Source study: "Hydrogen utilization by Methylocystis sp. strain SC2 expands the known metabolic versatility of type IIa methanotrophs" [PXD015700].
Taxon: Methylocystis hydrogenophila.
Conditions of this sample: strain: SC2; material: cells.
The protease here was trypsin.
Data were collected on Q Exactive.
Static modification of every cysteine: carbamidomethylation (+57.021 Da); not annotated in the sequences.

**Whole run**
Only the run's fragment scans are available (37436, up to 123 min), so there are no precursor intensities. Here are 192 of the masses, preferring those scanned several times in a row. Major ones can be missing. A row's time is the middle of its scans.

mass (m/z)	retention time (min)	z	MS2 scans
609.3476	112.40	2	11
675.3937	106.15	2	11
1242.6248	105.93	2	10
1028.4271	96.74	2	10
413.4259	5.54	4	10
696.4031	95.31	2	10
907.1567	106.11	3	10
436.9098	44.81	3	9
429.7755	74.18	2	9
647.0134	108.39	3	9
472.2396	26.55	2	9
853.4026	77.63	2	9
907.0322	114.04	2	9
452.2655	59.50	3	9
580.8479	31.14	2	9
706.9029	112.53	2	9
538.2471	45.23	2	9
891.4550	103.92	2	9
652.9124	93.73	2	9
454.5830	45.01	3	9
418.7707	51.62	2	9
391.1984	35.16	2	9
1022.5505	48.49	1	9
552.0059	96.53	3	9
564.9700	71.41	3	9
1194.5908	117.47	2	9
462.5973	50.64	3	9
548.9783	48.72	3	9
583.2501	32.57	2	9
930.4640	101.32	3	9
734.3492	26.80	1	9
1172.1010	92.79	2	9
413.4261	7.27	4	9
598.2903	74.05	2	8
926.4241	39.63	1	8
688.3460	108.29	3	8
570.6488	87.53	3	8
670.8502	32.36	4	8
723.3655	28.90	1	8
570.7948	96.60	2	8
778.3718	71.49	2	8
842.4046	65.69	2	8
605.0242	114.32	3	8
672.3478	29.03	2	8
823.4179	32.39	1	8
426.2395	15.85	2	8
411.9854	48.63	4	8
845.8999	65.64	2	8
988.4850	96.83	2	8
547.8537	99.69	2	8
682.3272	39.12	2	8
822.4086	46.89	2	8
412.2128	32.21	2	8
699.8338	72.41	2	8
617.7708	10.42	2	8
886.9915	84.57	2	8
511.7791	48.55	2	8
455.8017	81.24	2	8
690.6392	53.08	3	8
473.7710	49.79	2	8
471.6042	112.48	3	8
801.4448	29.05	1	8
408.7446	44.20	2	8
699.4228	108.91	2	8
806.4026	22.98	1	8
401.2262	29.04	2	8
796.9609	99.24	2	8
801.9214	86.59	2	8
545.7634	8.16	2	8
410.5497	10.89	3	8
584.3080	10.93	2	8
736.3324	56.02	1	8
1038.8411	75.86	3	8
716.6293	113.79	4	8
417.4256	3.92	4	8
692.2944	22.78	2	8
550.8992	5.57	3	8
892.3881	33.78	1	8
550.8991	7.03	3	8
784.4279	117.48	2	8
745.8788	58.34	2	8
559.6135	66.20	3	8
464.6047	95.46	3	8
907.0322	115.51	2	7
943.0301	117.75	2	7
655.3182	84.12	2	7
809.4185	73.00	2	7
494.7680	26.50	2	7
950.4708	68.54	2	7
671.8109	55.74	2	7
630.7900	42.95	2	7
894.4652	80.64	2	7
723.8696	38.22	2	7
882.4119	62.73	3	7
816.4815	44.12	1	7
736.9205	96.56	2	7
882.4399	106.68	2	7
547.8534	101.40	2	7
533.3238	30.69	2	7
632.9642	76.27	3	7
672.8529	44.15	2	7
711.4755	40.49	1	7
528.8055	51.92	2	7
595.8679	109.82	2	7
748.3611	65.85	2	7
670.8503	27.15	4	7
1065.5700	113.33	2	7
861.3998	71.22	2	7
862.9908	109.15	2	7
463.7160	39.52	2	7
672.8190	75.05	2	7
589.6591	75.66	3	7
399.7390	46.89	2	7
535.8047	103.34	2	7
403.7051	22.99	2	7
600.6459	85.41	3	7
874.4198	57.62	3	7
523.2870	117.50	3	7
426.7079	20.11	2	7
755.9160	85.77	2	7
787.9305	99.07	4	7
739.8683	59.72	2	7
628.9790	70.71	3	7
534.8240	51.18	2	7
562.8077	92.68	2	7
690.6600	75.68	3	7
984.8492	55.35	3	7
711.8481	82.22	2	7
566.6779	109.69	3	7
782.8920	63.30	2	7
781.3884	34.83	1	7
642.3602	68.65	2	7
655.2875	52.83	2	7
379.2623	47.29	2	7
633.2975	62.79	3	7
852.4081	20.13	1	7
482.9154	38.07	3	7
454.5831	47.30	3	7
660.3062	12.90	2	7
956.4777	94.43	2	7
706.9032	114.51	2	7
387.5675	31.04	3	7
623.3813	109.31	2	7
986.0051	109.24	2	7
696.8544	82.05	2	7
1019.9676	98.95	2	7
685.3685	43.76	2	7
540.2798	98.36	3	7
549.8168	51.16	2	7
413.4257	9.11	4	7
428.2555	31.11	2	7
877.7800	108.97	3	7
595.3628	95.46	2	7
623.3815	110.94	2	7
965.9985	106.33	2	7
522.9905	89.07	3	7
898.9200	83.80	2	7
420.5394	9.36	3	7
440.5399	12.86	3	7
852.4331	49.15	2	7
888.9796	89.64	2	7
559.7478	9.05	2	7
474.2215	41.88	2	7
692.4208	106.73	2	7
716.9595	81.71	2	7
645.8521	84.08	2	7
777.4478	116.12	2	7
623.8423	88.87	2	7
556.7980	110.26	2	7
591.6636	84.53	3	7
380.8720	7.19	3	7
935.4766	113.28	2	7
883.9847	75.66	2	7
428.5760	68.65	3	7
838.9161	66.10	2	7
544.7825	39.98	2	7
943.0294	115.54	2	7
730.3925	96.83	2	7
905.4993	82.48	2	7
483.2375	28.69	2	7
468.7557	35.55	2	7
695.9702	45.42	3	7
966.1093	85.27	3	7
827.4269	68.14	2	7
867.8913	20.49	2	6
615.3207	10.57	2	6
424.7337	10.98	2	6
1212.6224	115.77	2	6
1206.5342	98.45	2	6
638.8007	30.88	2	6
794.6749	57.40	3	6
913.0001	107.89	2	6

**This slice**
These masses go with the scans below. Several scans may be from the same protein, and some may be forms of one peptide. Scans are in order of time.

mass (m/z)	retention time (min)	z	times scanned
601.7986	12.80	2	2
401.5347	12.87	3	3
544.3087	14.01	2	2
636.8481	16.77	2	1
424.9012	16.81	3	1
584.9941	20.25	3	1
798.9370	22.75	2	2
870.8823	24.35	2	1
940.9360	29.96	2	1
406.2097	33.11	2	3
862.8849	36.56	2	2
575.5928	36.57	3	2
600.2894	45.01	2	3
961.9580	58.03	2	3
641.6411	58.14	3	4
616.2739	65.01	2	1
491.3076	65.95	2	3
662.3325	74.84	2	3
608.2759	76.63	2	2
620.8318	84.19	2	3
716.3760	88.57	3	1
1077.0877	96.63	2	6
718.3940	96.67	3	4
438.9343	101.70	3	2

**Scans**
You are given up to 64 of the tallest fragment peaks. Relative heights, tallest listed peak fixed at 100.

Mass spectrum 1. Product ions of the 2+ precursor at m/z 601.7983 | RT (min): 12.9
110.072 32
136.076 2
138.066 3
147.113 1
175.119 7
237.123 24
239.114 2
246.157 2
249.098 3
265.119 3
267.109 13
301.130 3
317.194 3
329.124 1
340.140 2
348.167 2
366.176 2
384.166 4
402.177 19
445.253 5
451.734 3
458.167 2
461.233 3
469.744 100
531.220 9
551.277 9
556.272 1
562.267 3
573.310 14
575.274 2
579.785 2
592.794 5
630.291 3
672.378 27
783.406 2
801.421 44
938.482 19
Match: TYHEVQQAAR [99%]
Protein: Succinate--CoA ligase [ADP-forming] subunit beta (sucC, A0ABX6EIR5, Methylocystis rosea)
Labelled peaks:
110.072 32 immonium H
136.076 2 immonium Y
138.066 3 ?
147.113 1 ?
175.119 7 y1
237.123 24 a2
239.114 2 internal-HE-CO
246.157 2 y2
249.098 3 internal-HE-H2O
265.119 3 b2
267.109 13 internal-HE
301.130 3 internal-YH
317.194 3 y3
329.124 1 ?
340.140 2 ?
348.167 2 internal-HEV-H2O
366.176 2 internal-HEV
384.166 4 b3-H2O
402.177 19 b3
445.253 5 y4
451.734 3 ?
458.167 2 ?
461.233 3 y8-NH3²⁺
469.744 100 y8²⁺
531.220 9 b4
551.277 9 y9²⁺
556.272 1 ?
562.267 3 ?
573.310 14 y5
575.274 2 ?
579.785 2 ?
592.794 5 precursor-H2O²⁺
630.291 3 b5
672.378 27 y6
783.406 2 y7-H2O
801.421 44 y7
938.482 19 y8

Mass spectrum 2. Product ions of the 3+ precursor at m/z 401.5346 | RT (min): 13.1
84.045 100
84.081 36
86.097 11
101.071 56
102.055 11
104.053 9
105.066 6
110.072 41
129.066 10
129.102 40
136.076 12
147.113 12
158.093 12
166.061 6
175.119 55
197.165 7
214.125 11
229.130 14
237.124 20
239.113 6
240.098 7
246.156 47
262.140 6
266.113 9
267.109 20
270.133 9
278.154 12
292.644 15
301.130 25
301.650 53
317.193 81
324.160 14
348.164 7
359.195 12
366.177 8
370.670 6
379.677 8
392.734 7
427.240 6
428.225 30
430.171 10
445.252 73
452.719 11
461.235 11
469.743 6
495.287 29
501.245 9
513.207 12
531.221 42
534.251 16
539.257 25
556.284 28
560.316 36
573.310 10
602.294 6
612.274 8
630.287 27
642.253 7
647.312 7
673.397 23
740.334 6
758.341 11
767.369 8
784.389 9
Same neutral mass as scan 1, in a different charge state and at about the same time. Recurring here: that scan's b4, b5, y1, y2, y3, y4, y5 and y8²⁺.
Match: TYHEVQQAAR [99%]
Protein: Succinate--CoA ligase [ADP-forming] subunit beta (sucC, A0ABX6EIR5, Methylocystis rosea)
Labelled peaks:
84.045 100 immonium E-H2O
84.081 36 ?
86.097 11 ?
101.071 56 immonium Q
102.055 11 immonium E
104.053 9 ?
105.066 6 ?
110.072 41 immonium H
129.066 10 ?
129.102 40 ?
136.076 12 immonium Y
147.113 12 ?
158.093 12 y1-NH3
166.061 6 ?
175.119 55 y1
197.165 7 ?
214.125 11 ?
229.130 14 y2-NH3
237.124 20 a2
239.113 6 internal-HE-CO
240.098 7 ?
246.156 47 y2
262.140 6 ?
266.113 9 b4²⁺
267.109 20 internal-HE
270.133 9 ?
278.154 12 ?
292.644 15 ?
301.130 25 internal-YH
301.650 53 ?
317.193 81 y3
324.160 14 ?
348.164 7 internal-HEV-H2O
359.195 12 ?
366.177 8 internal-HEV
370.670 6 b6-H2O²⁺
379.677 8 b6²⁺
392.734 7 ?
427.240 6 y4-H2O
428.225 30 y4-NH3
430.171 10 internal-YHE
445.252 73 y4
452.719 11 ?
461.235 11 y8-NH3²⁺
469.743 6 y8²⁺
495.287 29 ?
501.245 9 ?
513.207 12 b4-H2O
531.221 42 b4
534.251 16 ?
539.257 25 ?
556.284 28 y5-NH3
560.316 36 ?
573.310 10 y5
602.294 6 a5
612.274 8 b5-H2O
630.287 27 b5
642.253 7 ?
647.312 7 ?
673.397 23 ?
740.334 6 b6-H2O
758.341 11 b6
767.369 8 ?
784.389 9 y7-NH3

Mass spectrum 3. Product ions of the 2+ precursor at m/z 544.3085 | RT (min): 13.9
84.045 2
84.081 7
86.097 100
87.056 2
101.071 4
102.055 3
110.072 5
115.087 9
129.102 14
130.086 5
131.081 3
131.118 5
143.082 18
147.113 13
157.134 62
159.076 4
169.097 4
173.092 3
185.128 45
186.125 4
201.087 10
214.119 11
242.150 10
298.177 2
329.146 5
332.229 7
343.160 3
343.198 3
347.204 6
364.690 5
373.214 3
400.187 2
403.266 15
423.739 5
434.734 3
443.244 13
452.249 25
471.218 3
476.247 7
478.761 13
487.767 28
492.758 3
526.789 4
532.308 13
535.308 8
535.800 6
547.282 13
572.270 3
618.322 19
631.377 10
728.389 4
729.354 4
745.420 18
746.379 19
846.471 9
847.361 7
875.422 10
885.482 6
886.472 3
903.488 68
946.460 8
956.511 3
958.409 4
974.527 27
Match: LAGTNVEAGKK [99%]
Protein: Succinate--CoA ligase [ADP-forming] subunit beta (sucC, A0ABX6EIR5, Methylocystis rosea)
Labelled peaks:
84.045 2 immonium E-H2O
84.081 7 immonium K-NH3
86.097 100 immonium L/I
87.056 2 immonium N
101.071 4 ?
102.055 3 immonium E
110.072 5 ?
115.087 9 ?
129.102 14 y1-H2O
130.086 5 y1-NH3
131.081 3 internal-GT-CO
131.118 5 ?
143.082 18 ?
147.113 13 y1
157.134 62 a2
159.076 4 internal-GT
169.097 4 ?
173.092 3 internal-EA-CO
185.128 45 b2
186.125 4 internal-GK
201.087 10 internal-EA
214.119 11 internal-NV
242.150 10 b3
298.177 2 ?
329.146 5 ?
332.229 7 y3
343.160 3 internal-NVE
343.198 3 b4
347.204 6 ?
364.690 5 ?
373.214 3 y7²⁺
400.187 2 ?
403.266 15 y4
423.739 5 y8²⁺
434.734 3 ?
443.244 13 y9-H2O²⁺
452.249 25 y9²⁺
471.218 3 ?
476.247 7 ?
478.761 13 y10-H2O²⁺
487.767 28 y10²⁺
492.758 3 ?
526.789 4 ?
532.308 13 y5
535.308 8 precursor-H2O²⁺
535.800 6 precursor-NH3²⁺
547.282 13 ?
572.270 3 ?
618.322 19 ?
631.377 10 y6
728.389 4 y7-NH3
729.354 4 ?
745.420 18 y7
746.379 19 ?
846.471 9 y8
847.361 7 ?
875.422 10 ?
885.482 6 y9-H2O
886.472 3 ?
903.488 68 y9
946.460 8 ?
956.511 3 y10-H2O
958.409 4 ?
974.527 27 y10

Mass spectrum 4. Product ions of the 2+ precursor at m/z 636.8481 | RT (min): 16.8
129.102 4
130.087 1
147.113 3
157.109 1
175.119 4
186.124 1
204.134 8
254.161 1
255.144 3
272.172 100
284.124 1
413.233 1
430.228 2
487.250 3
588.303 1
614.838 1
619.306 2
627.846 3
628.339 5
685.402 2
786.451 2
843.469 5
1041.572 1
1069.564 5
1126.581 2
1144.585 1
Match: RLVTSQTGPEGK [90%]
Protein: Succinate--CoA ligase [ADP-forming] subunit beta (sucC, A0ABX6EIR5, Methylocystis rosea)
Labelled peaks:
129.102 4 y1-H2O
130.087 1 y1-NH3
147.113 3 y1
157.109 1 ?
175.119 4 ?
186.124 1 y2-H2O
204.134 8 y2
254.161 1 ?
255.144 3 ?
272.172 100 ?
284.124 1 internal-GPE
413.233 1 b8-H2O²⁺
430.228 2 y4
487.250 3 y5
588.303 1 y6
614.838 1 ?
619.306 2 ?
627.846 3 precursor-H2O²⁺
628.339 5 precursor-NH3²⁺
685.402 2 b6
786.451 2 b7
843.469 5 b8
1041.572 1 a10
1069.564 5 b10
1126.581 2 b11
1144.585 1 ?

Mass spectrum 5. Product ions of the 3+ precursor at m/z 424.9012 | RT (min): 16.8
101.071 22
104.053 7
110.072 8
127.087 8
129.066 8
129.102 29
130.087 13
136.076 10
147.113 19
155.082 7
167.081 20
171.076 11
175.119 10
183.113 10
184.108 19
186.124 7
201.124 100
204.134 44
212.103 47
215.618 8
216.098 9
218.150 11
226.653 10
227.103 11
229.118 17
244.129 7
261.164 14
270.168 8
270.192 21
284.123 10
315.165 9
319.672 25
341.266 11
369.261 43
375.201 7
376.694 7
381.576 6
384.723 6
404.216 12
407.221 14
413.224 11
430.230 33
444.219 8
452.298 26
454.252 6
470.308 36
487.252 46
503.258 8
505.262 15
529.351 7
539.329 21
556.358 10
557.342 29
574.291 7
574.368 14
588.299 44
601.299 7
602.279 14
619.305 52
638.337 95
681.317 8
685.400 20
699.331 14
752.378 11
Same neutral mass as scan 4, at another charge and at about the same time. Shared peaks include that scan's b6, y1, y2, y4, y5 and y6.
Match: RLVTSQTGPEGK [99%]
Protein: Succinate--CoA ligase [ADP-forming] subunit beta (sucC, A0ABX6EIR5, Methylocystis rosea)
Labelled peaks:
101.071 22 immonium Q
104.053 7 ?
110.072 8 ?
127.087 8 b2-NH3²⁺
129.066 8 ?
129.102 29 y1-H2O
130.087 13 y1-NH3
136.076 10 ?
147.113 19 y1
155.082 7 internal-GP
167.081 20 ?
171.076 11 ?
175.119 10 ?
183.113 10 internal-VT-H2O
184.108 19 ?
186.124 7 y2-H2O
201.124 100 internal-VT
204.134 44 y2
212.103 47 ?
215.618 8 y4²⁺
216.098 9 internal-SQ
218.150 11 ?
226.653 10 b4-H2O²⁺
227.103 11 internal-PE
229.118 17 ?
244.129 7 y5²⁺
261.164 14 ?
270.168 8 b5-H2O²⁺
270.192 21 b2
284.123 10 internal-GPE
315.165 9 y3-H2O
319.672 25 ?
341.266 11 a3
369.261 43 b3
375.201 7 ?
376.694 7 ?
381.576 6 ?
384.723 6 b7-H2O²⁺
404.216 12 ?
407.221 14 ?
413.224 11 ?
430.230 33 y4
444.219 8 ?
452.298 26 b4-H2O
454.252 6 ?
470.308 36 b4
487.252 46 y5
503.258 8 ?
505.262 15 ?
529.351 7 ?
539.329 21 b5-H2O
556.358 10 ?
557.342 29 b5
574.291 7 ?
574.368 14 ?
588.299 44 y6
601.299 7 ?
602.279 14 ?
619.305 52 ?
638.337 95 ?
681.317 8 ?
685.400 20 b6
699.331 14 y7-NH3
752.378 11 ?

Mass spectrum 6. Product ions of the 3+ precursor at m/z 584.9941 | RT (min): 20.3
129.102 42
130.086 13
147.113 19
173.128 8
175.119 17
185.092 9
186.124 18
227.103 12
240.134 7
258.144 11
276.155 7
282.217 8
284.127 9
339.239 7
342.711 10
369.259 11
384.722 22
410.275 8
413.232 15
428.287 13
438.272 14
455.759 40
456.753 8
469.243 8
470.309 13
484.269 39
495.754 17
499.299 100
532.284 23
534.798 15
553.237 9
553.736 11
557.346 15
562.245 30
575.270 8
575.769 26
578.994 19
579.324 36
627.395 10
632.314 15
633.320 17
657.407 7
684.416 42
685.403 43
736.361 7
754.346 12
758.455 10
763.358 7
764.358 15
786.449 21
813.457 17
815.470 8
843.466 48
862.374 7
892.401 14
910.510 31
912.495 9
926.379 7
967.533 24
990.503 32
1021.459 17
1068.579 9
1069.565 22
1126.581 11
Relative to scan 5, the neutral mass is about 480.28 Da heavier. Shared peaks include that scan's b3, b4, b5 and b6. Moved by the same mass, divided by the ion's charge: that scan's y1 to 627.395 (y5 here), y2 to 684.416 (y6 here), y4 to 910.510 (y8 here), y4²⁺ to 455.759 (y8²⁺ here), y5 to 967.533 (y9 here).
Match: RLVTSQTGPEGKPVQR [99%]
Protein: Succinate--CoA ligase [ADP-forming] subunit beta (sucC, A0ABX6EIR5, Methylocystis rosea)
Labelled peaks:
129.102 42 ?
130.086 13 ?
147.113 19 ?
173.128 8 ?
175.119 17 y1
185.092 9 ?
186.124 18 internal-GK
227.103 12 internal-PE
240.134 7 ?
258.144 11 ?
276.155 7 ?
282.217 8 ?
284.127 9 internal-GPE
339.239 7 ?
342.711 10 y6²⁺
369.259 11 b3
384.722 22 b7-H2O²⁺
410.275 8 ?
413.232 15 b8-H2O²⁺
428.287 13 ?
438.272 14 ?
455.759 40 y8²⁺
456.753 8 ?
469.243 8 ?
470.309 13 b4
484.269 39 y9²⁺
495.754 17 ?
499.299 100 y4
532.284 23 ?
534.798 15 y10²⁺
553.237 9 ?
553.736 11 ?
557.346 15 b5
562.245 30 ?
575.270 8 ?
575.769 26 ?
578.994 19 precursor-H2O³⁺
579.324 36 precursor-NH3³⁺
627.395 10 y5
632.314 15 ?
633.320 17 ?
657.407 7 a6
684.416 42 y6
685.403 43 b6
736.361 7 ?
754.346 12 ?
758.455 10 a7
763.358 7 ?
764.358 15 ?
786.449 21 b7
813.457 17 y7
815.470 8 a8
843.466 48 b8
862.374 7 ?
892.401 14 ?
910.510 31 y8
912.495 9 ?
926.379 7 ?
967.533 24 y9
990.503 32 ?
1021.459 17 ?
1068.579 9 y10
1069.565 22 b10
1126.581 11 b11

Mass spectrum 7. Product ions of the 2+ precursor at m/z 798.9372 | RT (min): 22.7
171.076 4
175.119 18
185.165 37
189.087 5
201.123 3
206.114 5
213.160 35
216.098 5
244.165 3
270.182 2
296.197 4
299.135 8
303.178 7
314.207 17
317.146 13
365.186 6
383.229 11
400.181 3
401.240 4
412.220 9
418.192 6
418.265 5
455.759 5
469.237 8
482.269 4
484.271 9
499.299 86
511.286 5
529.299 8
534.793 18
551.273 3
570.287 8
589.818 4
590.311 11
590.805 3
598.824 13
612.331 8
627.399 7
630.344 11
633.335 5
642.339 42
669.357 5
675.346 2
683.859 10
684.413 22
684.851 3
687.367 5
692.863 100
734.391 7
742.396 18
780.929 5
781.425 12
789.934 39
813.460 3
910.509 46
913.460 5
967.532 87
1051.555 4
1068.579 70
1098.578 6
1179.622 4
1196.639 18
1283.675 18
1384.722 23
Against scan 6, this peptide measures about 156.10 Da lighter. Shared peaks include that scan's y6, y7, y8, y8²⁺, y9, y9²⁺, y10 and y10²⁺. Shifted by that mass: scan 6's b3 to 213.160 (b2 here), b4 to 314.207 (b3 here), b5 to 401.240 (b4 here), b6 to 529.299 (b5 here), b7 to 630.344 (b6 here).
Match: LVTSQTGPEGKPVQR [99%]
Protein: Succinate--CoA ligase [ADP-forming] subunit beta (sucC, A0ABX6EIR5, Methylocystis rosea)
Labelled peaks:
171.076 4 internal-TS-H2O
175.119 18 y1
185.165 37 a2
189.087 5 internal-TS
201.123 3 internal-VT
206.114 5 ?
213.160 35 b2
216.098 5 internal-SQ
244.165 3 ?
270.182 2 ?
296.197 4 b3-H2O
299.135 8 internal-TSQ-H2O
303.178 7 y2
314.207 17 b3
317.146 13 internal-TSQ
365.186 6 ?
383.229 11 b4-H2O
400.181 3 ?
401.240 4 b4
412.220 9 internal-PEGK
418.192 6 internal-TSQT
418.265 5 ?
455.759 5 y8²⁺
469.237 8 ?
482.269 4 y4-NH3
484.271 9 y9²⁺
499.299 86 y4
511.286 5 b5-H2O
529.299 8 b5
534.793 18 y10²⁺
551.273 3 ?
570.287 8 ?
589.818 4 ?
590.311 11 y11-NH3²⁺
590.805 3 ?
598.824 13 y11²⁺
612.331 8 b6-H2O
627.399 7 y5
630.344 11 b6
633.335 5 y12-H2O²⁺
642.339 42 y12²⁺
669.357 5 b7-H2O
675.346 2 ?
683.859 10 y13-H2O²⁺
684.413 22 y6
684.851 3 ?
687.367 5 b7
692.863 100 y13²⁺
734.391 7 ?
742.396 18 y14²⁺
780.929 5 ?
781.425 12 ?
789.934 39 precursor-H2O²⁺
813.460 3 y7
910.509 46 y8
913.460 5 b9
967.532 87 y9
1051.555 4 y10-NH3
1068.579 70 y10
1098.578 6 b11
1179.622 4 y11-NH3
1196.639 18 y11
1283.675 18 y12
1384.722 23 y13

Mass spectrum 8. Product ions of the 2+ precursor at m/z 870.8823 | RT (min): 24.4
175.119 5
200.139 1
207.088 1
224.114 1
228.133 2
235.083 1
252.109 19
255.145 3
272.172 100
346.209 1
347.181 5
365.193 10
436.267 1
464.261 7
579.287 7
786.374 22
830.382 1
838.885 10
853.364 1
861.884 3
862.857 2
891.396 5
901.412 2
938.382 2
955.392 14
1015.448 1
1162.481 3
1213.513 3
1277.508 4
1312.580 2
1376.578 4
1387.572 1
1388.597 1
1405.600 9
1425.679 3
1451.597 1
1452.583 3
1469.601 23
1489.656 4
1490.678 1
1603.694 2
Match: HNIVDM[+15.9949]NDPSQSDPR [99%]
Protein: Succinate--CoA ligase [ADP-forming] subunit beta (sucC, A0ABX6EIR5, Methylocystis rosea)
Labelled peaks:
175.119 5 y1
200.139 1 internal-NI-CO
207.088 1 ?
224.114 1 a2
228.133 2 internal-NI
235.083 1 b2-NH3
252.109 19 b2
255.145 3 y2-NH3
272.172 100 y2
346.209 1 ?
347.181 5 b3-H2O
365.193 10 b3
436.267 1 a4
464.261 7 b4
579.287 7 b5
786.374 22 y7
830.382 1 ?
838.885 10 precursor-CH4SO²⁺
853.364 1 ?
861.884 3 precursor-H2O²⁺
862.857 2 ?
891.396 5 b8-CH4SO
901.412 2 y8
938.382 2 ?
955.392 14 b8
1015.448 1 y9
1162.481 3 y10
1213.513 3 y11-CH4SO
1277.508 4 y11
1312.580 2 y12-CH4SO
1376.578 4 y12
1387.572 1 ?
1388.597 1 ?
1405.600 9 b13-CH4SO
1425.679 3 ?
1451.597 1 b13-H2O
1452.583 3 b13-NH3
1469.601 23 b13
1489.656 4 y13
1490.678 1 ?
1603.694 2 y14

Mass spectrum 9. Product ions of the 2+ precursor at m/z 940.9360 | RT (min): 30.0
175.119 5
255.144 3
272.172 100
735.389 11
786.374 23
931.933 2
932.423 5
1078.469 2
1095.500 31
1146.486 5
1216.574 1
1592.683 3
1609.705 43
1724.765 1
Relative to scan 8, this peptide measures about 140.11 Da heavier. Shared peaks include that scan's y1, y2 and y7. Moved by the same mass: scan 8's b8 to 1095.500 (b9 here), b13 to 1609.705 (b14 here).
Match: RHNIVDMNDPSQSDPR [90%]
Protein: Succinate--CoA ligase [ADP-forming] subunit beta (sucC, A0ABX6EIR5, Methylocystis rosea)
Labelled peaks:
175.119 5 y1
255.144 3 y2-NH3
272.172 100 y2
735.389 11 b6
786.374 23 y7
931.933 2 precursor-H2O²⁺
932.423 5 precursor-NH3²⁺
1078.469 2 b9-NH3
1095.500 31 b9
1146.486 5 y10
1216.574 1 ?
1592.683 3 b14-NH3
1609.705 43 b14
1724.765 1 y15

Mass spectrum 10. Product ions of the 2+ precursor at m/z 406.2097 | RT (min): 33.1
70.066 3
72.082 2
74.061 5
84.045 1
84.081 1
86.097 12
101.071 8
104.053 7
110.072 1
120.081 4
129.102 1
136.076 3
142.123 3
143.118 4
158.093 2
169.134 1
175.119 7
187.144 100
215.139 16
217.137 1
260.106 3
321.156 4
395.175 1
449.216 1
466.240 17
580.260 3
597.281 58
Match: TIMGAYR [90%]
Protein: Succinate--CoA ligase [ADP-forming] subunit beta (sucC, A0ABX6EIR5, Methylocystis rosea)
Labelled peaks:
70.066 3 ?
72.082 2 ?
74.061 5 a1
84.045 1 ?
84.081 1 ?
86.097 12 immonium L/I
101.071 8 ?
104.053 7 immonium M
110.072 1 ?
120.081 4 ?
129.102 1 ?
136.076 3 immonium Y
142.123 3 ?
143.118 4 ?
158.093 2 y1-NH3
169.134 1 ?
175.119 7 y1
187.144 100 a2
215.139 16 b2
217.137 1 ?
260.106 3 internal-MGA
321.156 4 y2-NH3
395.175 1 ?
449.216 1 y4-NH3
466.240 17 y4
580.260 3 y5-NH3
597.281 58 y5

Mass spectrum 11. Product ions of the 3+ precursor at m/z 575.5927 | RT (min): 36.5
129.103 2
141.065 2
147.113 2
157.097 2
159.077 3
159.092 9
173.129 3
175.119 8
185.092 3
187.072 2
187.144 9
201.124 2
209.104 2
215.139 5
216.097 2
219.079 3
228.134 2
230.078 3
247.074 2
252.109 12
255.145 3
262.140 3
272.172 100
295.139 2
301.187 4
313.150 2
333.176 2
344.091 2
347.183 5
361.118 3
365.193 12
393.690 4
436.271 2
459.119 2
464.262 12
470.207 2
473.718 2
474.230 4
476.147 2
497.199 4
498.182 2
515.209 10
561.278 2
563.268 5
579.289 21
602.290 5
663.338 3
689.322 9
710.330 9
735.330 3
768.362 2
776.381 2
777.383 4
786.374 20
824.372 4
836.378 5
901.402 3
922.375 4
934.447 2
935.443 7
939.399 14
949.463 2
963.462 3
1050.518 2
Relative to scan 8, this peptide measures about 15.99 Da lighter. Recurring here: scan 8's b2, b3, b4, b5, y1, y2, y7 and y8. Shifted by that mass: scan 8's b8 to 939.399.
Match: HNIVDMNDPSQSDPR [99%]
Protein: Succinate--CoA ligase [ADP-forming] subunit beta (sucC, A0ABX6EIR5, Methylocystis rosea)
Labelled peaks:
129.103 2 ?
141.065 2 ?
147.113 2 ?
157.097 2 internal-PS-CO
159.077 3 ?
159.092 9 ?
173.129 3 ?
175.119 8 y1
185.092 3 internal-PS
187.072 2 ?
187.144 9 ?
201.124 2 ?
209.104 2 ?
215.139 5 ?
216.097 2 internal-SQ
219.079 3 internal-DM-CO
228.134 2 internal-NI
230.078 3 internal-ND
247.074 2 internal-DM
252.109 12 b2
255.145 3 y2-NH3
262.140 3 ?
272.172 100 y2
295.139 2 internal-PSQ-H2O
301.187 4 ?
313.150 2 internal-PSQ
333.176 2 ?
344.091 2 ?
347.183 5 b3-H2O
361.118 3 internal-DMN
365.193 12 b3
393.690 4 y7²⁺
436.271 2 ?
459.119 2 ?
464.262 12 b4
470.207 2 b8²⁺
473.718 2 ?
474.230 4 y4
476.147 2 internal-DMND
497.199 4 ?
498.182 2 ?
515.209 10 internal-PSQSD
561.278 2 b5-H2O
563.268 5 ?
579.289 21 b5
602.290 5 y5
663.338 3 ?
689.322 9 y6
710.330 9 b6
735.330 3 ?
768.362 2 y7-H2O
776.381 2 ?
777.383 4 ?
786.374 20 y7
824.372 4 b7
836.378 5 ?
901.402 3 y8
922.375 4 b8-NH3
934.447 2 ?
935.443 7 ?
939.399 14 b8
949.463 2 ?
963.462 3 ?
1050.518 2 ?

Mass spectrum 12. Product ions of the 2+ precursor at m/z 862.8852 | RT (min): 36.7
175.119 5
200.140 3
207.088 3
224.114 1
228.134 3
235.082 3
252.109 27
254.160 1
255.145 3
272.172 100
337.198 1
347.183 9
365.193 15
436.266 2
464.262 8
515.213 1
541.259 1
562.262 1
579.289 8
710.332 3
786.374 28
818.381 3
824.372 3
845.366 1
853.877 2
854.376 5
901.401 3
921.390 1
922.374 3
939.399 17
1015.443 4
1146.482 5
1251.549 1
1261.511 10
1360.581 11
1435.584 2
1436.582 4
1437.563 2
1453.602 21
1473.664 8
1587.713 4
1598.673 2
Same neutral mass as scan 11, in a different charge state and at about the same time. Shared peaks include that scan's b5, b6, b7, b8, y1, y2, y7 and y8.
Match: HNIVDMNDPSQSDPR [99%]
Protein: Succinate--CoA ligase [ADP-forming] subunit beta (sucC, A0ABX6EIR5, Methylocystis rosea)
Labelled peaks:
175.119 5 y1
200.140 3 internal-NI-CO
207.088 3 ?
224.114 1 a2
228.134 3 internal-NI
235.082 3 b2-NH3
252.109 27 b2
254.160 1 y2-H2O
255.145 3 y2-NH3
272.172 100 y2
337.198 1 a3
347.183 9 b3-H2O
365.193 15 b3
436.266 2 a4
464.262 8 b4
515.213 1 internal-PSQSD
541.259 1 ?
562.262 1 b5-NH3
579.289 8 b5
710.332 3 b6
786.374 28 y7
818.381 3 ?
824.372 3 b7
845.366 1 ?
853.877 2 precursor-H2O²⁺
854.376 5 precursor-NH3²⁺
901.401 3 y8
921.390 1 b8-H2O
922.374 3 b8-NH3
939.399 17 b8
1015.443 4 y9
1146.482 5 y10
1251.549 1 b11
1261.511 10 y11
1360.581 11 y12
1435.584 2 b13-H2O
1436.582 4 b13-NH3
1437.563 2 ?
1453.602 21 b13
1473.664 8 y13
1587.713 4 y14
1598.673 2 ?

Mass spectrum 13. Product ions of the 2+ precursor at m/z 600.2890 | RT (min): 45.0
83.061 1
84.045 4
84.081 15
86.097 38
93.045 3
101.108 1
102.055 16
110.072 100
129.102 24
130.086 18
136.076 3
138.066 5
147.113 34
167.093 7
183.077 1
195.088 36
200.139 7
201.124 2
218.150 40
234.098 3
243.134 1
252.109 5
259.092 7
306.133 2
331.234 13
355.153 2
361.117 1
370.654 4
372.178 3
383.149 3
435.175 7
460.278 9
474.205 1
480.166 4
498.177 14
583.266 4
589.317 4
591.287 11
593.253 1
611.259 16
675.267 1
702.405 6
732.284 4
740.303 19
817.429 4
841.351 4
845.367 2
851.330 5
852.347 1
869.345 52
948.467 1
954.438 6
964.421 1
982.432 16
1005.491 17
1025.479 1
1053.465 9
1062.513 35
Match: HGGMDIEEIAK [99%]
Protein: Succinate--CoA ligase [ADP-forming] subunit beta (sucC, A0ABX6EIR5, Methylocystis rosea)
Labelled peaks:
83.061 1 ?
84.045 4 immonium E-H2O
84.081 15 immonium K-NH3
86.097 38 immonium L/I
93.045 3 ?
101.108 1 immonium K
102.055 16 immonium E
110.072 100 immonium H
129.102 24 y1-H2O
130.086 18 y1-NH3
136.076 3 ?
138.066 5 ?
147.113 34 y1
167.093 7 a2
183.077 1 ?
195.088 36 b2
200.139 7 y2-H2O
201.124 2 y2-NH3
218.150 40 y2
234.098 3 b3-H2O
243.134 1 internal-IE
252.109 5 b3
259.092 7 internal-EE
306.133 2 b6²⁺
331.234 13 y3
355.153 2 a4
361.117 1 internal-GGMD
370.654 4 b7²⁺
372.178 3 internal-IEE
383.149 3 b4
435.175 7 b8²⁺
460.278 9 y4
474.205 1 ?
480.166 4 b5-H2O
498.177 14 b5
583.266 4 a6
589.317 4 y5
591.287 11 precursor-H2O²⁺
593.253 1 b6-H2O
611.259 16 b6
675.267 1 ?
702.405 6 y6
732.284 4 ?
740.303 19 b7
817.429 4 y7
841.351 4 a8
845.367 2 ?
851.330 5 b8-H2O
852.347 1 ?
869.345 52 b8
948.467 1 y8
954.438 6 a9
964.421 1 b9-H2O
982.432 16 b9
1005.491 17 y9
1025.479 1 ?
1053.465 9 b10
1062.513 35 y10

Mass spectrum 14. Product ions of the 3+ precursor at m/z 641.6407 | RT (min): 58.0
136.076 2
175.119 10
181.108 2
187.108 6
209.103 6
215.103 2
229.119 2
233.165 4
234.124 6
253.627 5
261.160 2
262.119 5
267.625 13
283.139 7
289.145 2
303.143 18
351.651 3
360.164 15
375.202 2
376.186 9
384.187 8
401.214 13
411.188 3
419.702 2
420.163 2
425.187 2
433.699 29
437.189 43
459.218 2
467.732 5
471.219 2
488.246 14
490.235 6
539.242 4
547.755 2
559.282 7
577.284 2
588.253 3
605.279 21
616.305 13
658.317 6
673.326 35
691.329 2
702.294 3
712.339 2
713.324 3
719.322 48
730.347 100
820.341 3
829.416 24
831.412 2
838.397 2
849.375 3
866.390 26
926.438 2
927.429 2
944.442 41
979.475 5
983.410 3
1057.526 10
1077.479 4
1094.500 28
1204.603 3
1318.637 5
Match: HAGGNPANFLDVGGGASPER [99%]
Protein: Succinate--CoA ligase [ADP-forming] subunit beta (sucC, A0ABX6EIR5, Methylocystis rosea)
Labelled peaks:
136.076 2 ?
175.119 10 y1
181.108 2 a2
187.108 6 internal-DV-CO
209.103 6 b2
215.103 2 internal-DV
229.119 2 internal-LD
233.165 4 internal-FL-CO
234.124 6 internal-NF-CO
253.627 5 ?
261.160 2 internal-FL
262.119 5 internal-NF
267.625 13 b6²⁺
283.139 7 internal-NPA
289.145 2 ?
303.143 18 b7²⁺
351.651 3 b8-NH3²⁺
360.164 15 b8²⁺
375.202 2 internal-NFL
376.186 9 internal-FLD
384.187 8 y3-NH3
401.214 13 y3
411.188 3 ?
419.702 2 ?
420.163 2 b5-NH3
425.187 2 b9-NH3²⁺
433.699 29 b9²⁺
437.189 43 b5
459.218 2 ?
467.732 5 ?
471.219 2 y4-NH3
488.246 14 y4
490.235 6 ?
539.242 4 b11-NH3²⁺
547.755 2 b11²⁺
559.282 7 y5
577.284 2 a7
588.253 3 b7-NH3
605.279 21 b7
616.305 13 y6
658.317 6 internal-PANFLD
673.326 35 y7
691.329 2 a8
702.294 3 b8-NH3
712.339 2 y8-H2O
713.324 3 y8-NH3
719.322 48 b8
730.347 100 y8
820.341 3 ?
829.416 24 y9
831.412 2 ?
838.397 2 a9
849.375 3 ?
866.390 26 b9
926.438 2 y10-H2O
927.429 2 ?
944.442 41 y10
979.475 5 b10
983.410 3 ?
1057.526 10 y11
1077.479 4 b11-NH3
1094.500 28 b11
1204.603 3 y12
1318.637 5 y13

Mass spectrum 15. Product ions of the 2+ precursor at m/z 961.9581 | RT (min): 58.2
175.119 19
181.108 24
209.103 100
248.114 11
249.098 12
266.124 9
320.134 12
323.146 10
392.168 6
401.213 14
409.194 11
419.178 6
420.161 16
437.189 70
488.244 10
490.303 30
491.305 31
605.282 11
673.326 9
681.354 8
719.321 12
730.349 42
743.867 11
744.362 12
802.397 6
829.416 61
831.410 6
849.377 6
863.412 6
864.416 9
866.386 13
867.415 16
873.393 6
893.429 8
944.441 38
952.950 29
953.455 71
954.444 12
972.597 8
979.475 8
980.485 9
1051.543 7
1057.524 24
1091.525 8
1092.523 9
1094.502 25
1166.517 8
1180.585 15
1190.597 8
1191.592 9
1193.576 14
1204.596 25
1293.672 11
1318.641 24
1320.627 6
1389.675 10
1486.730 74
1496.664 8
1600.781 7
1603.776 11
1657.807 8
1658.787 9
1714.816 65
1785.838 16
The same neutral mass as scan 14, at another charge and at about the same time. Shared peaks include that scan's y4, y7, y8, y9, y10, y11, y12 and y13.
Match: HAGGNPANFLDVGGGASPER [99%]
Protein: Succinate--CoA ligase [ADP-forming] subunit beta (sucC, A0ABX6EIR5, Methylocystis rosea)
Labelled peaks:
175.119 19 y1
181.108 24 a2
209.103 100 b2
248.114 11 b3-H2O
249.098 12 ?
266.124 9 b3
320.134 12 ?
323.146 10 b4
392.168 6 ?
401.213 14 y3
409.194 11 a5
419.178 6 b5-H2O
420.161 16 b5-NH3
437.189 70 b5
488.244 10 y4
490.303 30 ?
491.305 31 ?
605.282 11 b7
673.326 9 y7
681.354 8 ?
719.321 12 b8
730.349 42 y8
743.867 11 y15²⁺
744.362 12 ?
802.397 6 ?
829.416 61 y9
831.410 6 ?
849.377 6 ?
863.412 6 ?
864.416 9 ?
866.386 13 b9
867.415 16 ?
873.393 6 ?
893.429 8 y19²⁺
944.441 38 y10
952.950 29 precursor-H2O²⁺
953.455 71 precursor-NH3²⁺
954.444 12 ?
972.597 8 ?
979.475 8 b10
980.485 9 b10 M+1
1051.543 7 ?
1057.524 24 y11
1091.525 8 ?
1092.523 9 ?
1094.502 25 b11
1166.517 8 ?
1180.585 15 ?
1190.597 8 ?
1191.592 9 ?
1193.576 14 b12
1204.596 25 y12
1293.672 11 ?
1318.641 24 y13
1320.627 6 ?
1389.675 10 y14
1486.730 74 y15
1496.664 8 ?
1600.781 7 y16
1603.776 11 ?
1657.807 8 y17
1658.787 9 ?
1714.816 65 y18
1785.838 16 y19

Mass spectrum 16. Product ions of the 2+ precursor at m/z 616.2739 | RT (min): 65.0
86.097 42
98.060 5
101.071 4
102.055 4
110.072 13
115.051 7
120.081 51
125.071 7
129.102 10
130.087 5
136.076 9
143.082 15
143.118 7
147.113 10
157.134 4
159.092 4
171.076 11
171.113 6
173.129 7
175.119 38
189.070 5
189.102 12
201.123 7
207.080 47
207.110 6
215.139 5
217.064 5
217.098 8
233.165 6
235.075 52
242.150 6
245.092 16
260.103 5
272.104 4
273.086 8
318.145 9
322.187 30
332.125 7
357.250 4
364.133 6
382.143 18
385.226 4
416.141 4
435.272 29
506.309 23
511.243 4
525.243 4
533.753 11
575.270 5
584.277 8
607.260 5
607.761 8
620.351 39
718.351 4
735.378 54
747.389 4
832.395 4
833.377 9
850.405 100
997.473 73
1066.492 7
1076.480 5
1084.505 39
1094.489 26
Match: M[+15.9949]SFDDNALFR [99%]
Protein: Succinate--CoA ligase [ADP-forming] subunit beta (sucC, A0ABX6EIR5, Methylocystis rosea)
Labelled peaks:
86.097 42 immonium L/I
98.060 5 ?
101.071 4 ?
102.055 4 ?
110.072 13 ?
115.051 7 ?
120.081 51 immonium F
125.071 7 ?
129.102 10 ?
130.087 5 ?
136.076 9 ?
143.082 15 ?
143.118 7 ?
147.113 10 ?
157.134 4 ?
159.092 4 ?
171.076 11 b2-CH4SO
171.113 6 ?
173.129 7 ?
175.119 38 y1
189.070 5 ?
189.102 12 ?
201.123 7 ?
207.080 47 a2
207.110 6 ?
215.139 5 ?
217.064 5 b2-H2O
217.098 8 ?
233.165 6 ?
235.075 52 b2
242.150 6 ?
245.092 16 ?
260.103 5 ?
272.104 4 ?
273.086 8 ?
318.145 9 b3-CH4SO
322.187 30 y2
332.125 7 ?
357.250 4 ?
364.133 6 b3-H2O
382.143 18 b3
385.226 4 ?
416.141 4 internal-DDNA
435.272 29 y3
506.309 23 y4
511.243 4 ?
525.243 4 ?
533.753 11 y9-H2O²⁺
575.270 5 ?
584.277 8 precursor-CH4SO²⁺
607.260 5 ?
607.761 8 precursor-NH3²⁺
620.351 39 y5
718.351 4 y6-NH3
735.378 54 y6
747.389 4 ?
832.395 4 y7-H2O
833.377 9 y7-NH3
850.405 100 y7
997.473 73 y8
1066.492 7 y9-H2O
1076.480 5 ?
1084.505 39 y9
1094.489 26 ?

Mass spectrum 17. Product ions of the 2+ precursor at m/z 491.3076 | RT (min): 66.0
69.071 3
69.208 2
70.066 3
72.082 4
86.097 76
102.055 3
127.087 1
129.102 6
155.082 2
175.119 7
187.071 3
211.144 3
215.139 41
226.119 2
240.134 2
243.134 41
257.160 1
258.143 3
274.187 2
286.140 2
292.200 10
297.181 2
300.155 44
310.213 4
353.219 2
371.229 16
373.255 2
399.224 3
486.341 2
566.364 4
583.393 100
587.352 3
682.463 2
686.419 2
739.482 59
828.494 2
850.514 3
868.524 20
Match: IEGVPLVVR [99%]
Protein: Succinate--CoA ligase [ADP-forming] subunit beta (sucC, A0ABX6EIR5, Methylocystis rosea)
Labelled peaks:
69.071 3 ?
69.208 2 ?
70.066 3 immonium P
72.082 4 immonium V
86.097 76 immonium L/I
102.055 3 immonium E
127.087 1 ?
129.102 6 ?
155.082 2 ?
175.119 7 y1
187.071 3 internal-EG
211.144 3 internal-PL
215.139 41 a2
226.119 2 ?
240.134 2 ?
243.134 41 b2
257.160 1 y2-NH3
258.143 3 ?
274.187 2 y2
286.140 2 internal-EGV
292.200 10 y5²⁺
297.181 2 ?
300.155 44 b3
310.213 4 internal-VPL
353.219 2 ?
371.229 16 a4
373.255 2 y3
399.224 3 b4
486.341 2 y4
566.364 4 y5-NH3
583.393 100 y5
587.352 3 ?
682.463 2 y6
686.419 2 ?
739.482 59 y7
828.494 2 ?
850.514 3 y8-H2O
868.524 20 y8

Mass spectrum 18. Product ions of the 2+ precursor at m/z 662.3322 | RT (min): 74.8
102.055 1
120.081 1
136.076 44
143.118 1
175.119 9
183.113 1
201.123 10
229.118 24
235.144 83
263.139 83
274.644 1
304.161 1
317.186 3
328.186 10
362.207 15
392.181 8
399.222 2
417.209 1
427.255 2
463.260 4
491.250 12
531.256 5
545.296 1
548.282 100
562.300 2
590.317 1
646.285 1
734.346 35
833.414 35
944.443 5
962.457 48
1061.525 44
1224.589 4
Match: VYVEVADPFER [99%]
Protein: Succinate--CoA ligase [ADP-forming] subunit beta (sucC, A0ABX6EIR5, Methylocystis rosea)
Labelled peaks:
102.055 1 immonium E
120.081 1 immonium F
136.076 44 immonium Y
143.118 1 ?
175.119 9 y1
183.113 1 ?
201.123 10 internal-VE-CO
229.118 24 internal-VE
235.144 83 a2
263.139 83 b2
274.644 1 ?
304.161 1 y2
317.186 3 ?
328.186 10 internal-VEV
362.207 15 b3
392.181 8 internal-YVE
399.222 2 internal-VEVA
417.209 1 y7²⁺
427.255 2 ?
463.260 4 ?
491.250 12 b4
531.256 5 y4-NH3
545.296 1 ?
548.282 100 y4
562.300 2 ?
590.317 1 b5
646.285 1 y5-NH3
734.346 35 y6
833.414 35 y7
944.443 5 y8-H2O
962.457 48 y8
1061.525 44 y9
1224.589 4 y10

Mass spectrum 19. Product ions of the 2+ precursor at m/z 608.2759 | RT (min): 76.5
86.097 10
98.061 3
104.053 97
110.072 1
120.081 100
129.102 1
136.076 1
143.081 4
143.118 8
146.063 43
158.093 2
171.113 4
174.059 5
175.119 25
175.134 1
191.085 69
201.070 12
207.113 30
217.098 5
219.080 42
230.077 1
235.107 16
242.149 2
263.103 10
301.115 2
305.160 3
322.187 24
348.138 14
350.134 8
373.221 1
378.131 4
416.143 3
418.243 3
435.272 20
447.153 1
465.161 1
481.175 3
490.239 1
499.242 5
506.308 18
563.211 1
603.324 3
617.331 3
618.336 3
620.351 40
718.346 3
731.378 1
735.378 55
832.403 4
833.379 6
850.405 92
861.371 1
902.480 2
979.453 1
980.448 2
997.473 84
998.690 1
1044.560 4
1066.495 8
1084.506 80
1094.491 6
Compared with scan 16, the neutral mass is about 16.00 Da lighter. The peaks in common include that scan's y2, y3, y4, y5, y6, y7, y8 and y9. Shifted by that mass: that scan's b2 to 219.080.
Match: MSFDDNALFR [99%]
Protein: Succinate--CoA ligase [ADP-forming] subunit beta (sucC, A0ABX6EIR5, Methylocystis rosea)
Labelled peaks:
86.097 10 immonium L/I
98.061 3 ?
104.053 97 immonium M
110.072 1 ?
120.081 100 immonium F
129.102 1 ?
136.076 1 ?
143.081 4 ?
143.118 8 ?
146.063 43 ?
158.093 2 y1-NH3
171.113 4 ?
174.059 5 ?
175.119 25 y1
175.134 1 ?
191.085 69 a2
201.070 12 b2-H2O
207.113 30 internal-SF-CO
217.098 5 internal-SF-H2O
219.080 42 b2
230.077 1 internal-DN
235.107 16 internal-SF
242.149 2 ?
263.103 10 internal-FD
301.115 2 internal-DNA
305.160 3 y2-NH3
322.187 24 y2
348.138 14 b3-H2O
350.134 8 internal-SFD
373.221 1 ?
378.131 4 internal-FDD
416.143 3 internal-DDNA
418.243 3 y3-NH3
435.272 20 y3
447.153 1 ?
465.161 1 internal-SFDD
481.175 3 b4
490.239 1 y8-H2O²⁺
499.242 5 y8²⁺
506.308 18 y4
563.211 1 ?
603.324 3 y5-NH3
617.331 3 ?
618.336 3 ?
620.351 40 y5
718.346 3 y6-NH3
731.378 1 ?
735.378 55 y6
832.403 4 ?
833.379 6 y7-NH3
850.405 92 y7
861.371 1 ?
902.480 2 ?
979.453 1 ?
980.448 2 y8-NH3
997.473 84 y8
998.690 1 ?
1044.560 4 ?
1066.495 8 y9-H2O
1084.506 80 y9
1094.491 6 ?

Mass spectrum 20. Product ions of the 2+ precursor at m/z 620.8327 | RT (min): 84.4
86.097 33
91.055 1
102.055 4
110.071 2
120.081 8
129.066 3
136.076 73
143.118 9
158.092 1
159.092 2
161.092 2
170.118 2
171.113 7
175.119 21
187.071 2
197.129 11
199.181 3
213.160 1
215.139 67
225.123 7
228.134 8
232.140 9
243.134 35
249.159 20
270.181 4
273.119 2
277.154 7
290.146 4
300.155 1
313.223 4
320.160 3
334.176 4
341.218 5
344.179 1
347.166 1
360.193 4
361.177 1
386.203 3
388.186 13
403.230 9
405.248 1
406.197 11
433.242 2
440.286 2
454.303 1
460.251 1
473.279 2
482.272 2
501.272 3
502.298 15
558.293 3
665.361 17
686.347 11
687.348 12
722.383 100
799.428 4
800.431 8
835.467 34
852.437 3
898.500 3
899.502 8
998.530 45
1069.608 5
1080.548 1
Match: EIYLGYVLDR [99%]
Protein: Succinate--CoA ligase [ADP-forming] subunit beta (sucC, A0ABX6EIR5, Methylocystis rosea)
Labelled peaks:
86.097 33 immonium L/I
91.055 1 ?
102.055 4 a1
110.071 2 ?
120.081 8 ?
129.066 3 ?
136.076 73 immonium Y
143.118 9 internal-LG-CO
158.092 1 y1-NH3
159.092 2 ?
161.092 2 ?
170.118 2 ?
171.113 7 internal-LG
175.119 21 y1
187.071 2 ?
197.129 11 ?
199.181 3 ?
213.160 1 internal-VL
215.139 67 a2
225.123 7 b2-H2O
228.134 8 ?
232.140 9 ?
243.134 35 b2
249.159 20 internal-IY-CO
270.181 4 ?
273.119 2 y2-NH3
277.154 7 internal-IY
290.146 4 y2
300.155 1 ?
313.223 4 ?
320.160 3 internal-GYV
334.176 4 internal-YLG
341.218 5 ?
344.179 1 ?
347.166 1 ?
360.193 4 ?
361.177 1 ?
386.203 3 y3-NH3
388.186 13 b3-H2O
403.230 9 y3
405.248 1 ?
406.197 11 b3
433.242 2 internal-LGYV
440.286 2 ?
454.303 1 ?
460.251 1 ?
473.279 2 ?
482.272 2 ?
501.272 3 b4-H2O
502.298 15 y4
558.293 3 b5-H2O
665.361 17 y5
686.347 11 ?
687.348 12 ?
722.383 100 y6
799.428 4 ?
800.431 8 ?
835.467 34 y7
852.437 3 ?
898.500 3 ?
899.502 8 ?
998.530 45 y8
1069.608 5 ?
1080.548 1 ?

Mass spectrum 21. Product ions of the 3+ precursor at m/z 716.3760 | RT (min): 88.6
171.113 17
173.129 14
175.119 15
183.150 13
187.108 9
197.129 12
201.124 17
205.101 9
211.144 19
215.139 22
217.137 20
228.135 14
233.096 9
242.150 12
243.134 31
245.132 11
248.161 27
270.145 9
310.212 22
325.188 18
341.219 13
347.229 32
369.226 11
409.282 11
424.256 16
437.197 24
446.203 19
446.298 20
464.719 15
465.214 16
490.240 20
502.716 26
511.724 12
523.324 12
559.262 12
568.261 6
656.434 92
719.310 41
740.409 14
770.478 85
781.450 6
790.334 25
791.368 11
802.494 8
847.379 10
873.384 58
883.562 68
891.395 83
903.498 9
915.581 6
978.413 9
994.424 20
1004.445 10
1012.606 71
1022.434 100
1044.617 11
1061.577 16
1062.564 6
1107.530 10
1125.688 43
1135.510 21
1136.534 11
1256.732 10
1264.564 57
Match: AFRDNDATMLEINPLVVTK [99%]
Protein: Succinate--CoA ligase [ADP-forming] subunit beta (sucC, A0ABX6EIR5, Methylocystis rosea)
Labelled peaks:
171.113 17 ?
173.129 14 internal-VT-CO
175.119 15 ?
183.150 13 internal-PL-CO
187.108 9 ?
197.129 12 ?
201.124 17 internal-VT
205.101 9 internal-TM-CO
211.144 19 internal-PL
215.139 22 y4-NH3²⁺
217.137 20 internal-ML-CO
228.135 14 internal-IN
233.096 9 internal-TM
242.150 12 ?
243.134 31 internal-LE
245.132 11 internal-ML
248.161 27 y2
270.145 9 ?
310.212 22 internal-PLV
325.188 18 internal-INP
341.219 13 ?
347.229 32 y3
369.226 11 ?
409.282 11 internal-PLVV
424.256 16 internal-NPLV
437.197 24 b8-H2O²⁺
446.203 19 b8²⁺
446.298 20 y4
464.719 15 ?
465.214 16 ?
490.240 20 b4
502.716 26 b9-H2O²⁺
511.724 12 b9²⁺
523.324 12 ?
559.262 12 b10-H2O²⁺
568.261 6 b10²⁺
656.434 92 y6
719.310 41 b6
740.409 14 ?
770.478 85 y7
781.450 6 ?
790.334 25 ?
791.368 11 ?
802.494 8 ?
847.379 10 ?
873.384 58 b8-H2O
883.562 68 y8
891.395 83 b8
903.498 9 ?
915.581 6 ?
978.413 9 ?
994.424 20 ?
1004.445 10 ?
1012.606 71 y9
1022.434 100 b9
1044.617 11 ?
1061.577 16 ?
1062.564 6 ?
1107.530 10 a10
1125.688 43 y10
1135.510 21 b10
1136.534 11 ?
1256.732 10 y11
1264.564 57 b11

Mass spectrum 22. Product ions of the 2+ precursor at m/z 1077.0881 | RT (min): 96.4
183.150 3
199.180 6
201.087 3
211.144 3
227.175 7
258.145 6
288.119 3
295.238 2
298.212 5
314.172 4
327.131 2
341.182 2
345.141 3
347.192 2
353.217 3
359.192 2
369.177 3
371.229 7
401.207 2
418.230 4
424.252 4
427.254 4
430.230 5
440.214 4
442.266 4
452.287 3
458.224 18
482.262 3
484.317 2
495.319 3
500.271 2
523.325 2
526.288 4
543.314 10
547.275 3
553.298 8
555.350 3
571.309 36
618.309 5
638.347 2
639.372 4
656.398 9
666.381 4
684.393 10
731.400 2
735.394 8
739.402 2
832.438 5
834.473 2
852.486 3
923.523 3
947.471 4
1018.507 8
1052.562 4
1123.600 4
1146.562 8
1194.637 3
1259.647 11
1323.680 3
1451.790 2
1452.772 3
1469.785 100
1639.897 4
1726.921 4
Match: IIAESGIPIIQADTLAEAAEK [99%]
Protein: Succinate--CoA ligase [ADP-forming] subunit beta (sucC, A0ABX6EIR5, Methylocystis rosea)
Labelled peaks:
183.150 3 internal-IP-CO
199.180 6 a2
201.087 3 internal-AE
211.144 3 internal-IP
227.175 7 b2
258.145 6 y2-H2O
288.119 3 internal-AES
295.238 2 ?
298.212 5 b3
314.172 4 internal-IAE
327.131 2 ?
341.182 2 ?
345.141 3 internal-AESG
347.192 2 y3
353.217 3 ?
359.192 2 ?
369.177 3 ?
371.229 7 ?
401.207 2 y4-NH3
418.230 4 y4
424.252 4 ?
427.254 4 b4
430.230 5 ?
440.214 4 ?
442.266 4 ?
452.287 3 internal-PIIQ
458.224 18 ?
482.262 3 ?
484.317 2 ?
495.319 3 ?
500.271 2 ?
523.325 2 internal-PIIQA
526.288 4 ?
543.314 10 a6
547.275 3 y5
553.298 8 b6-H2O
555.350 3 ?
571.309 36 b6
618.309 5 y6
638.347 2 internal-PIIQAD
639.372 4 ?
656.398 9 a7
666.381 4 b7-H2O
684.393 10 b7
731.400 2 y7
735.394 8 y14²⁺
739.402 2 ?
832.438 5 y8
834.473 2 ?
852.486 3 ?
923.523 3 ?
947.471 4 y9
1018.507 8 y10
1052.562 4 ?
1123.600 4 ?
1146.562 8 y11
1194.637 3 ?
1259.647 11 y12
1323.680 3 ?
1451.790 2 ?
1452.772 3 ?
1469.785 100 y14
1639.897 4 y16
1726.921 4 y17

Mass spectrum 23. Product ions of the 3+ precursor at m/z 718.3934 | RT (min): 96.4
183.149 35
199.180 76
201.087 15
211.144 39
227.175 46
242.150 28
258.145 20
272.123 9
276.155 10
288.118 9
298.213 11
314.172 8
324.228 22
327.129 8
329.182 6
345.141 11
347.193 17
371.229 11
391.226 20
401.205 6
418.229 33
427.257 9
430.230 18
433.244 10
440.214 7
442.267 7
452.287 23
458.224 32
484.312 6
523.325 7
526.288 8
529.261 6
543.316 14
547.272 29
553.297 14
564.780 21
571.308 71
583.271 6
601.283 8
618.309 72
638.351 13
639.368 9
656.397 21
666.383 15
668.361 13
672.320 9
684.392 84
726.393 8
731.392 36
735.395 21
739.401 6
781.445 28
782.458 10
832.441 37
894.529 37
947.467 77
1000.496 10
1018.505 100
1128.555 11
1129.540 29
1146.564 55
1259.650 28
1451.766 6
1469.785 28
Same neutral mass as scan 22, in a different charge state and at about the same time. Shared peaks include scan 22's y7, y8, y9, y10, y11, y12, y14 and y14²⁺.
Match: IIAESGIPIIQADTLAEAAEK [99%]
Protein: Succinate--CoA ligase [ADP-forming] subunit beta (sucC, A0ABX6EIR5, Methylocystis rosea)
Labelled peaks:
183.149 35 internal-IP-CO
199.180 76 a2
201.087 15 internal-AE
211.144 39 internal-IP
227.175 46 b2
242.150 28 internal-IQ
258.145 20 y2-H2O
272.123 9 internal-AEA
276.155 10 y2
288.118 9 internal-AES
298.213 11 b3
314.172 8 internal-IAE
324.228 22 internal-IPI
327.129 8 ?
329.182 6 y3-H2O
345.141 11 internal-AESG
347.193 17 y3
371.229 11 ?
391.226 20 ?
401.205 6 y4-NH3
418.229 33 y4
427.257 9 b4
430.230 18 ?
433.244 10 ?
440.214 7 ?
442.267 7 ?
452.287 23 internal-PIIQ
458.224 32 ?
484.312 6 ?
523.325 7 internal-PIIQA
526.288 8 ?
529.261 6 y5-H2O
543.316 14 a6
547.272 29 y5
553.297 14 b6-H2O
564.780 21 y11-H2O²⁺
571.308 71 b6
583.271 6 ?
601.283 8 y6-NH3
618.309 72 y6
638.351 13 internal-PIIQAD
639.368 9 ?
656.397 21 a7
666.383 15 b7-H2O
668.361 13 ?
672.320 9 ?
684.392 84 b7
726.393 8 y14-H2O²⁺
731.392 36 y7
735.395 21 y14²⁺
739.401 6 ?
781.445 28 b8
782.458 10 ?
832.441 37 y8
894.529 37 b9
947.467 77 y9
1000.496 10 y10-H2O
1018.505 100 y10
1128.555 11 y11-H2O
1129.540 29 y11-NH3
1146.564 55 y11
1259.650 28 y12
1451.766 6 y14-H2O
1469.785 28 y14

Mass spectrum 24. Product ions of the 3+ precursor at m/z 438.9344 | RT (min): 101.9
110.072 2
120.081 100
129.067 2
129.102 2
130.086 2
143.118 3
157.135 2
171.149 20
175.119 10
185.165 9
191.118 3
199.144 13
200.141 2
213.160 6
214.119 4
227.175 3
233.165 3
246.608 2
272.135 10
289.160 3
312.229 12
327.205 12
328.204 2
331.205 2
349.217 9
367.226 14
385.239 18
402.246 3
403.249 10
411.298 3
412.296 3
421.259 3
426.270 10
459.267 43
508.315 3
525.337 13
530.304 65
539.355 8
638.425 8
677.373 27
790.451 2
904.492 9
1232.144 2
Match: VVLVNIFAGINR [99%]
Protein: Succinate--CoA ligase [ADP-forming] subunit beta (sucC, A0ABX6EIR5, Methylocystis rosea)
Labelled peaks:
110.072 2 ?
120.081 100 immonium F
129.067 2 internal-AG
129.102 2 ?
130.086 2 ?
143.118 3 ?
157.135 2 ?
171.149 20 a2
175.119 10 y1
185.165 9 internal-VL-CO
191.118 3 ?
199.144 13 b2
200.141 2 ?
213.160 6 internal-VL
214.119 4 internal-VN
227.175 3 ?
233.165 3 ?
246.608 2 ?
272.135 10 y2-NH3
289.160 3 y2
312.229 12 b3
327.205 12 internal-LVN
328.204 2 ?
331.205 2 ?
349.217 9 ?
367.226 14 ?
385.239 18 ?
402.246 3 y3
403.249 10 ?
411.298 3 b4
412.296 3 ?
421.259 3 ?
426.270 10 internal-VLVN
459.267 43 y4
508.315 3 b5-NH3
525.337 13 b5
530.304 65 y5
539.355 8 ?
638.425 8 b6
677.373 27 y6
790.451 2 y7
904.492 9 y8
1232.144 2 ?

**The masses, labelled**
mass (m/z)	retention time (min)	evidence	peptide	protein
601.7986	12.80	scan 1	TYHEVQQAAR	sucC
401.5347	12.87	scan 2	TYHEVQQAAR	sucC
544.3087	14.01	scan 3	LAGTNVEAGKK	sucC
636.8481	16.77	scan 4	RLVTSQTGPEGK	sucC
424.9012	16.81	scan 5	RLVTSQTGPEGK	sucC
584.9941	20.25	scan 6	RLVTSQTGPEGKPVQR	sucC
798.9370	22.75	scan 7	LVTSQTGPEGKPVQR	sucC
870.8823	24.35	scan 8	HNIVDM[+15.9949]NDPSQSDPR	sucC
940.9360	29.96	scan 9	RHNIVDMNDPSQSDPR	sucC
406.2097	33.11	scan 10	TIMGAYR	sucC
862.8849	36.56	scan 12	HNIVDMNDPSQSDPR	sucC
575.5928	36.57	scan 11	HNIVDMNDPSQSDPR	sucC
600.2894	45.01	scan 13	HGGMDIEEIAK	sucC
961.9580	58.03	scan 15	HAGGNPANFLDVGGGASPER	sucC
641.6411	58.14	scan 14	HAGGNPANFLDVGGGASPER	sucC
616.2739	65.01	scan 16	M[+15.9949]SFDDNALFR	sucC
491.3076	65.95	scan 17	IEGVPLVVR	sucC
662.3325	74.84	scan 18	VYVEVADPFER	sucC
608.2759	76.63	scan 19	MSFDDNALFR	sucC
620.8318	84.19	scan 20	EIYLGYVLDR	sucC
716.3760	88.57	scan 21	AFRDNDATMLEINPLVVTK	sucC
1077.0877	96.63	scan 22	IIAESGIPIIQADTLAEAAEK	sucC
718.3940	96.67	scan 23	IIAESGIPIIQADTLAEAAEK	sucC
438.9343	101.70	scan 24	VVLVNIFAGINR	sucC

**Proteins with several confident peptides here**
- Scans 1, 2, 3, 4, 5, 6, 7, 8, 9, 10, 11, 12, 13, 14, 15, 16, 17, 18, 19, 20, 21, 22, 23 and 24: 17 peptides of Succinate--CoA ligase [ADP-forming] subunit beta (sucC, A0ABX6EIR5, Methylocystis rosea). These scans cover residues 65-74, 80-116, 128-138, 180-205, 216-241, 278-297, 313-324 and 341-381 of its 390 residues.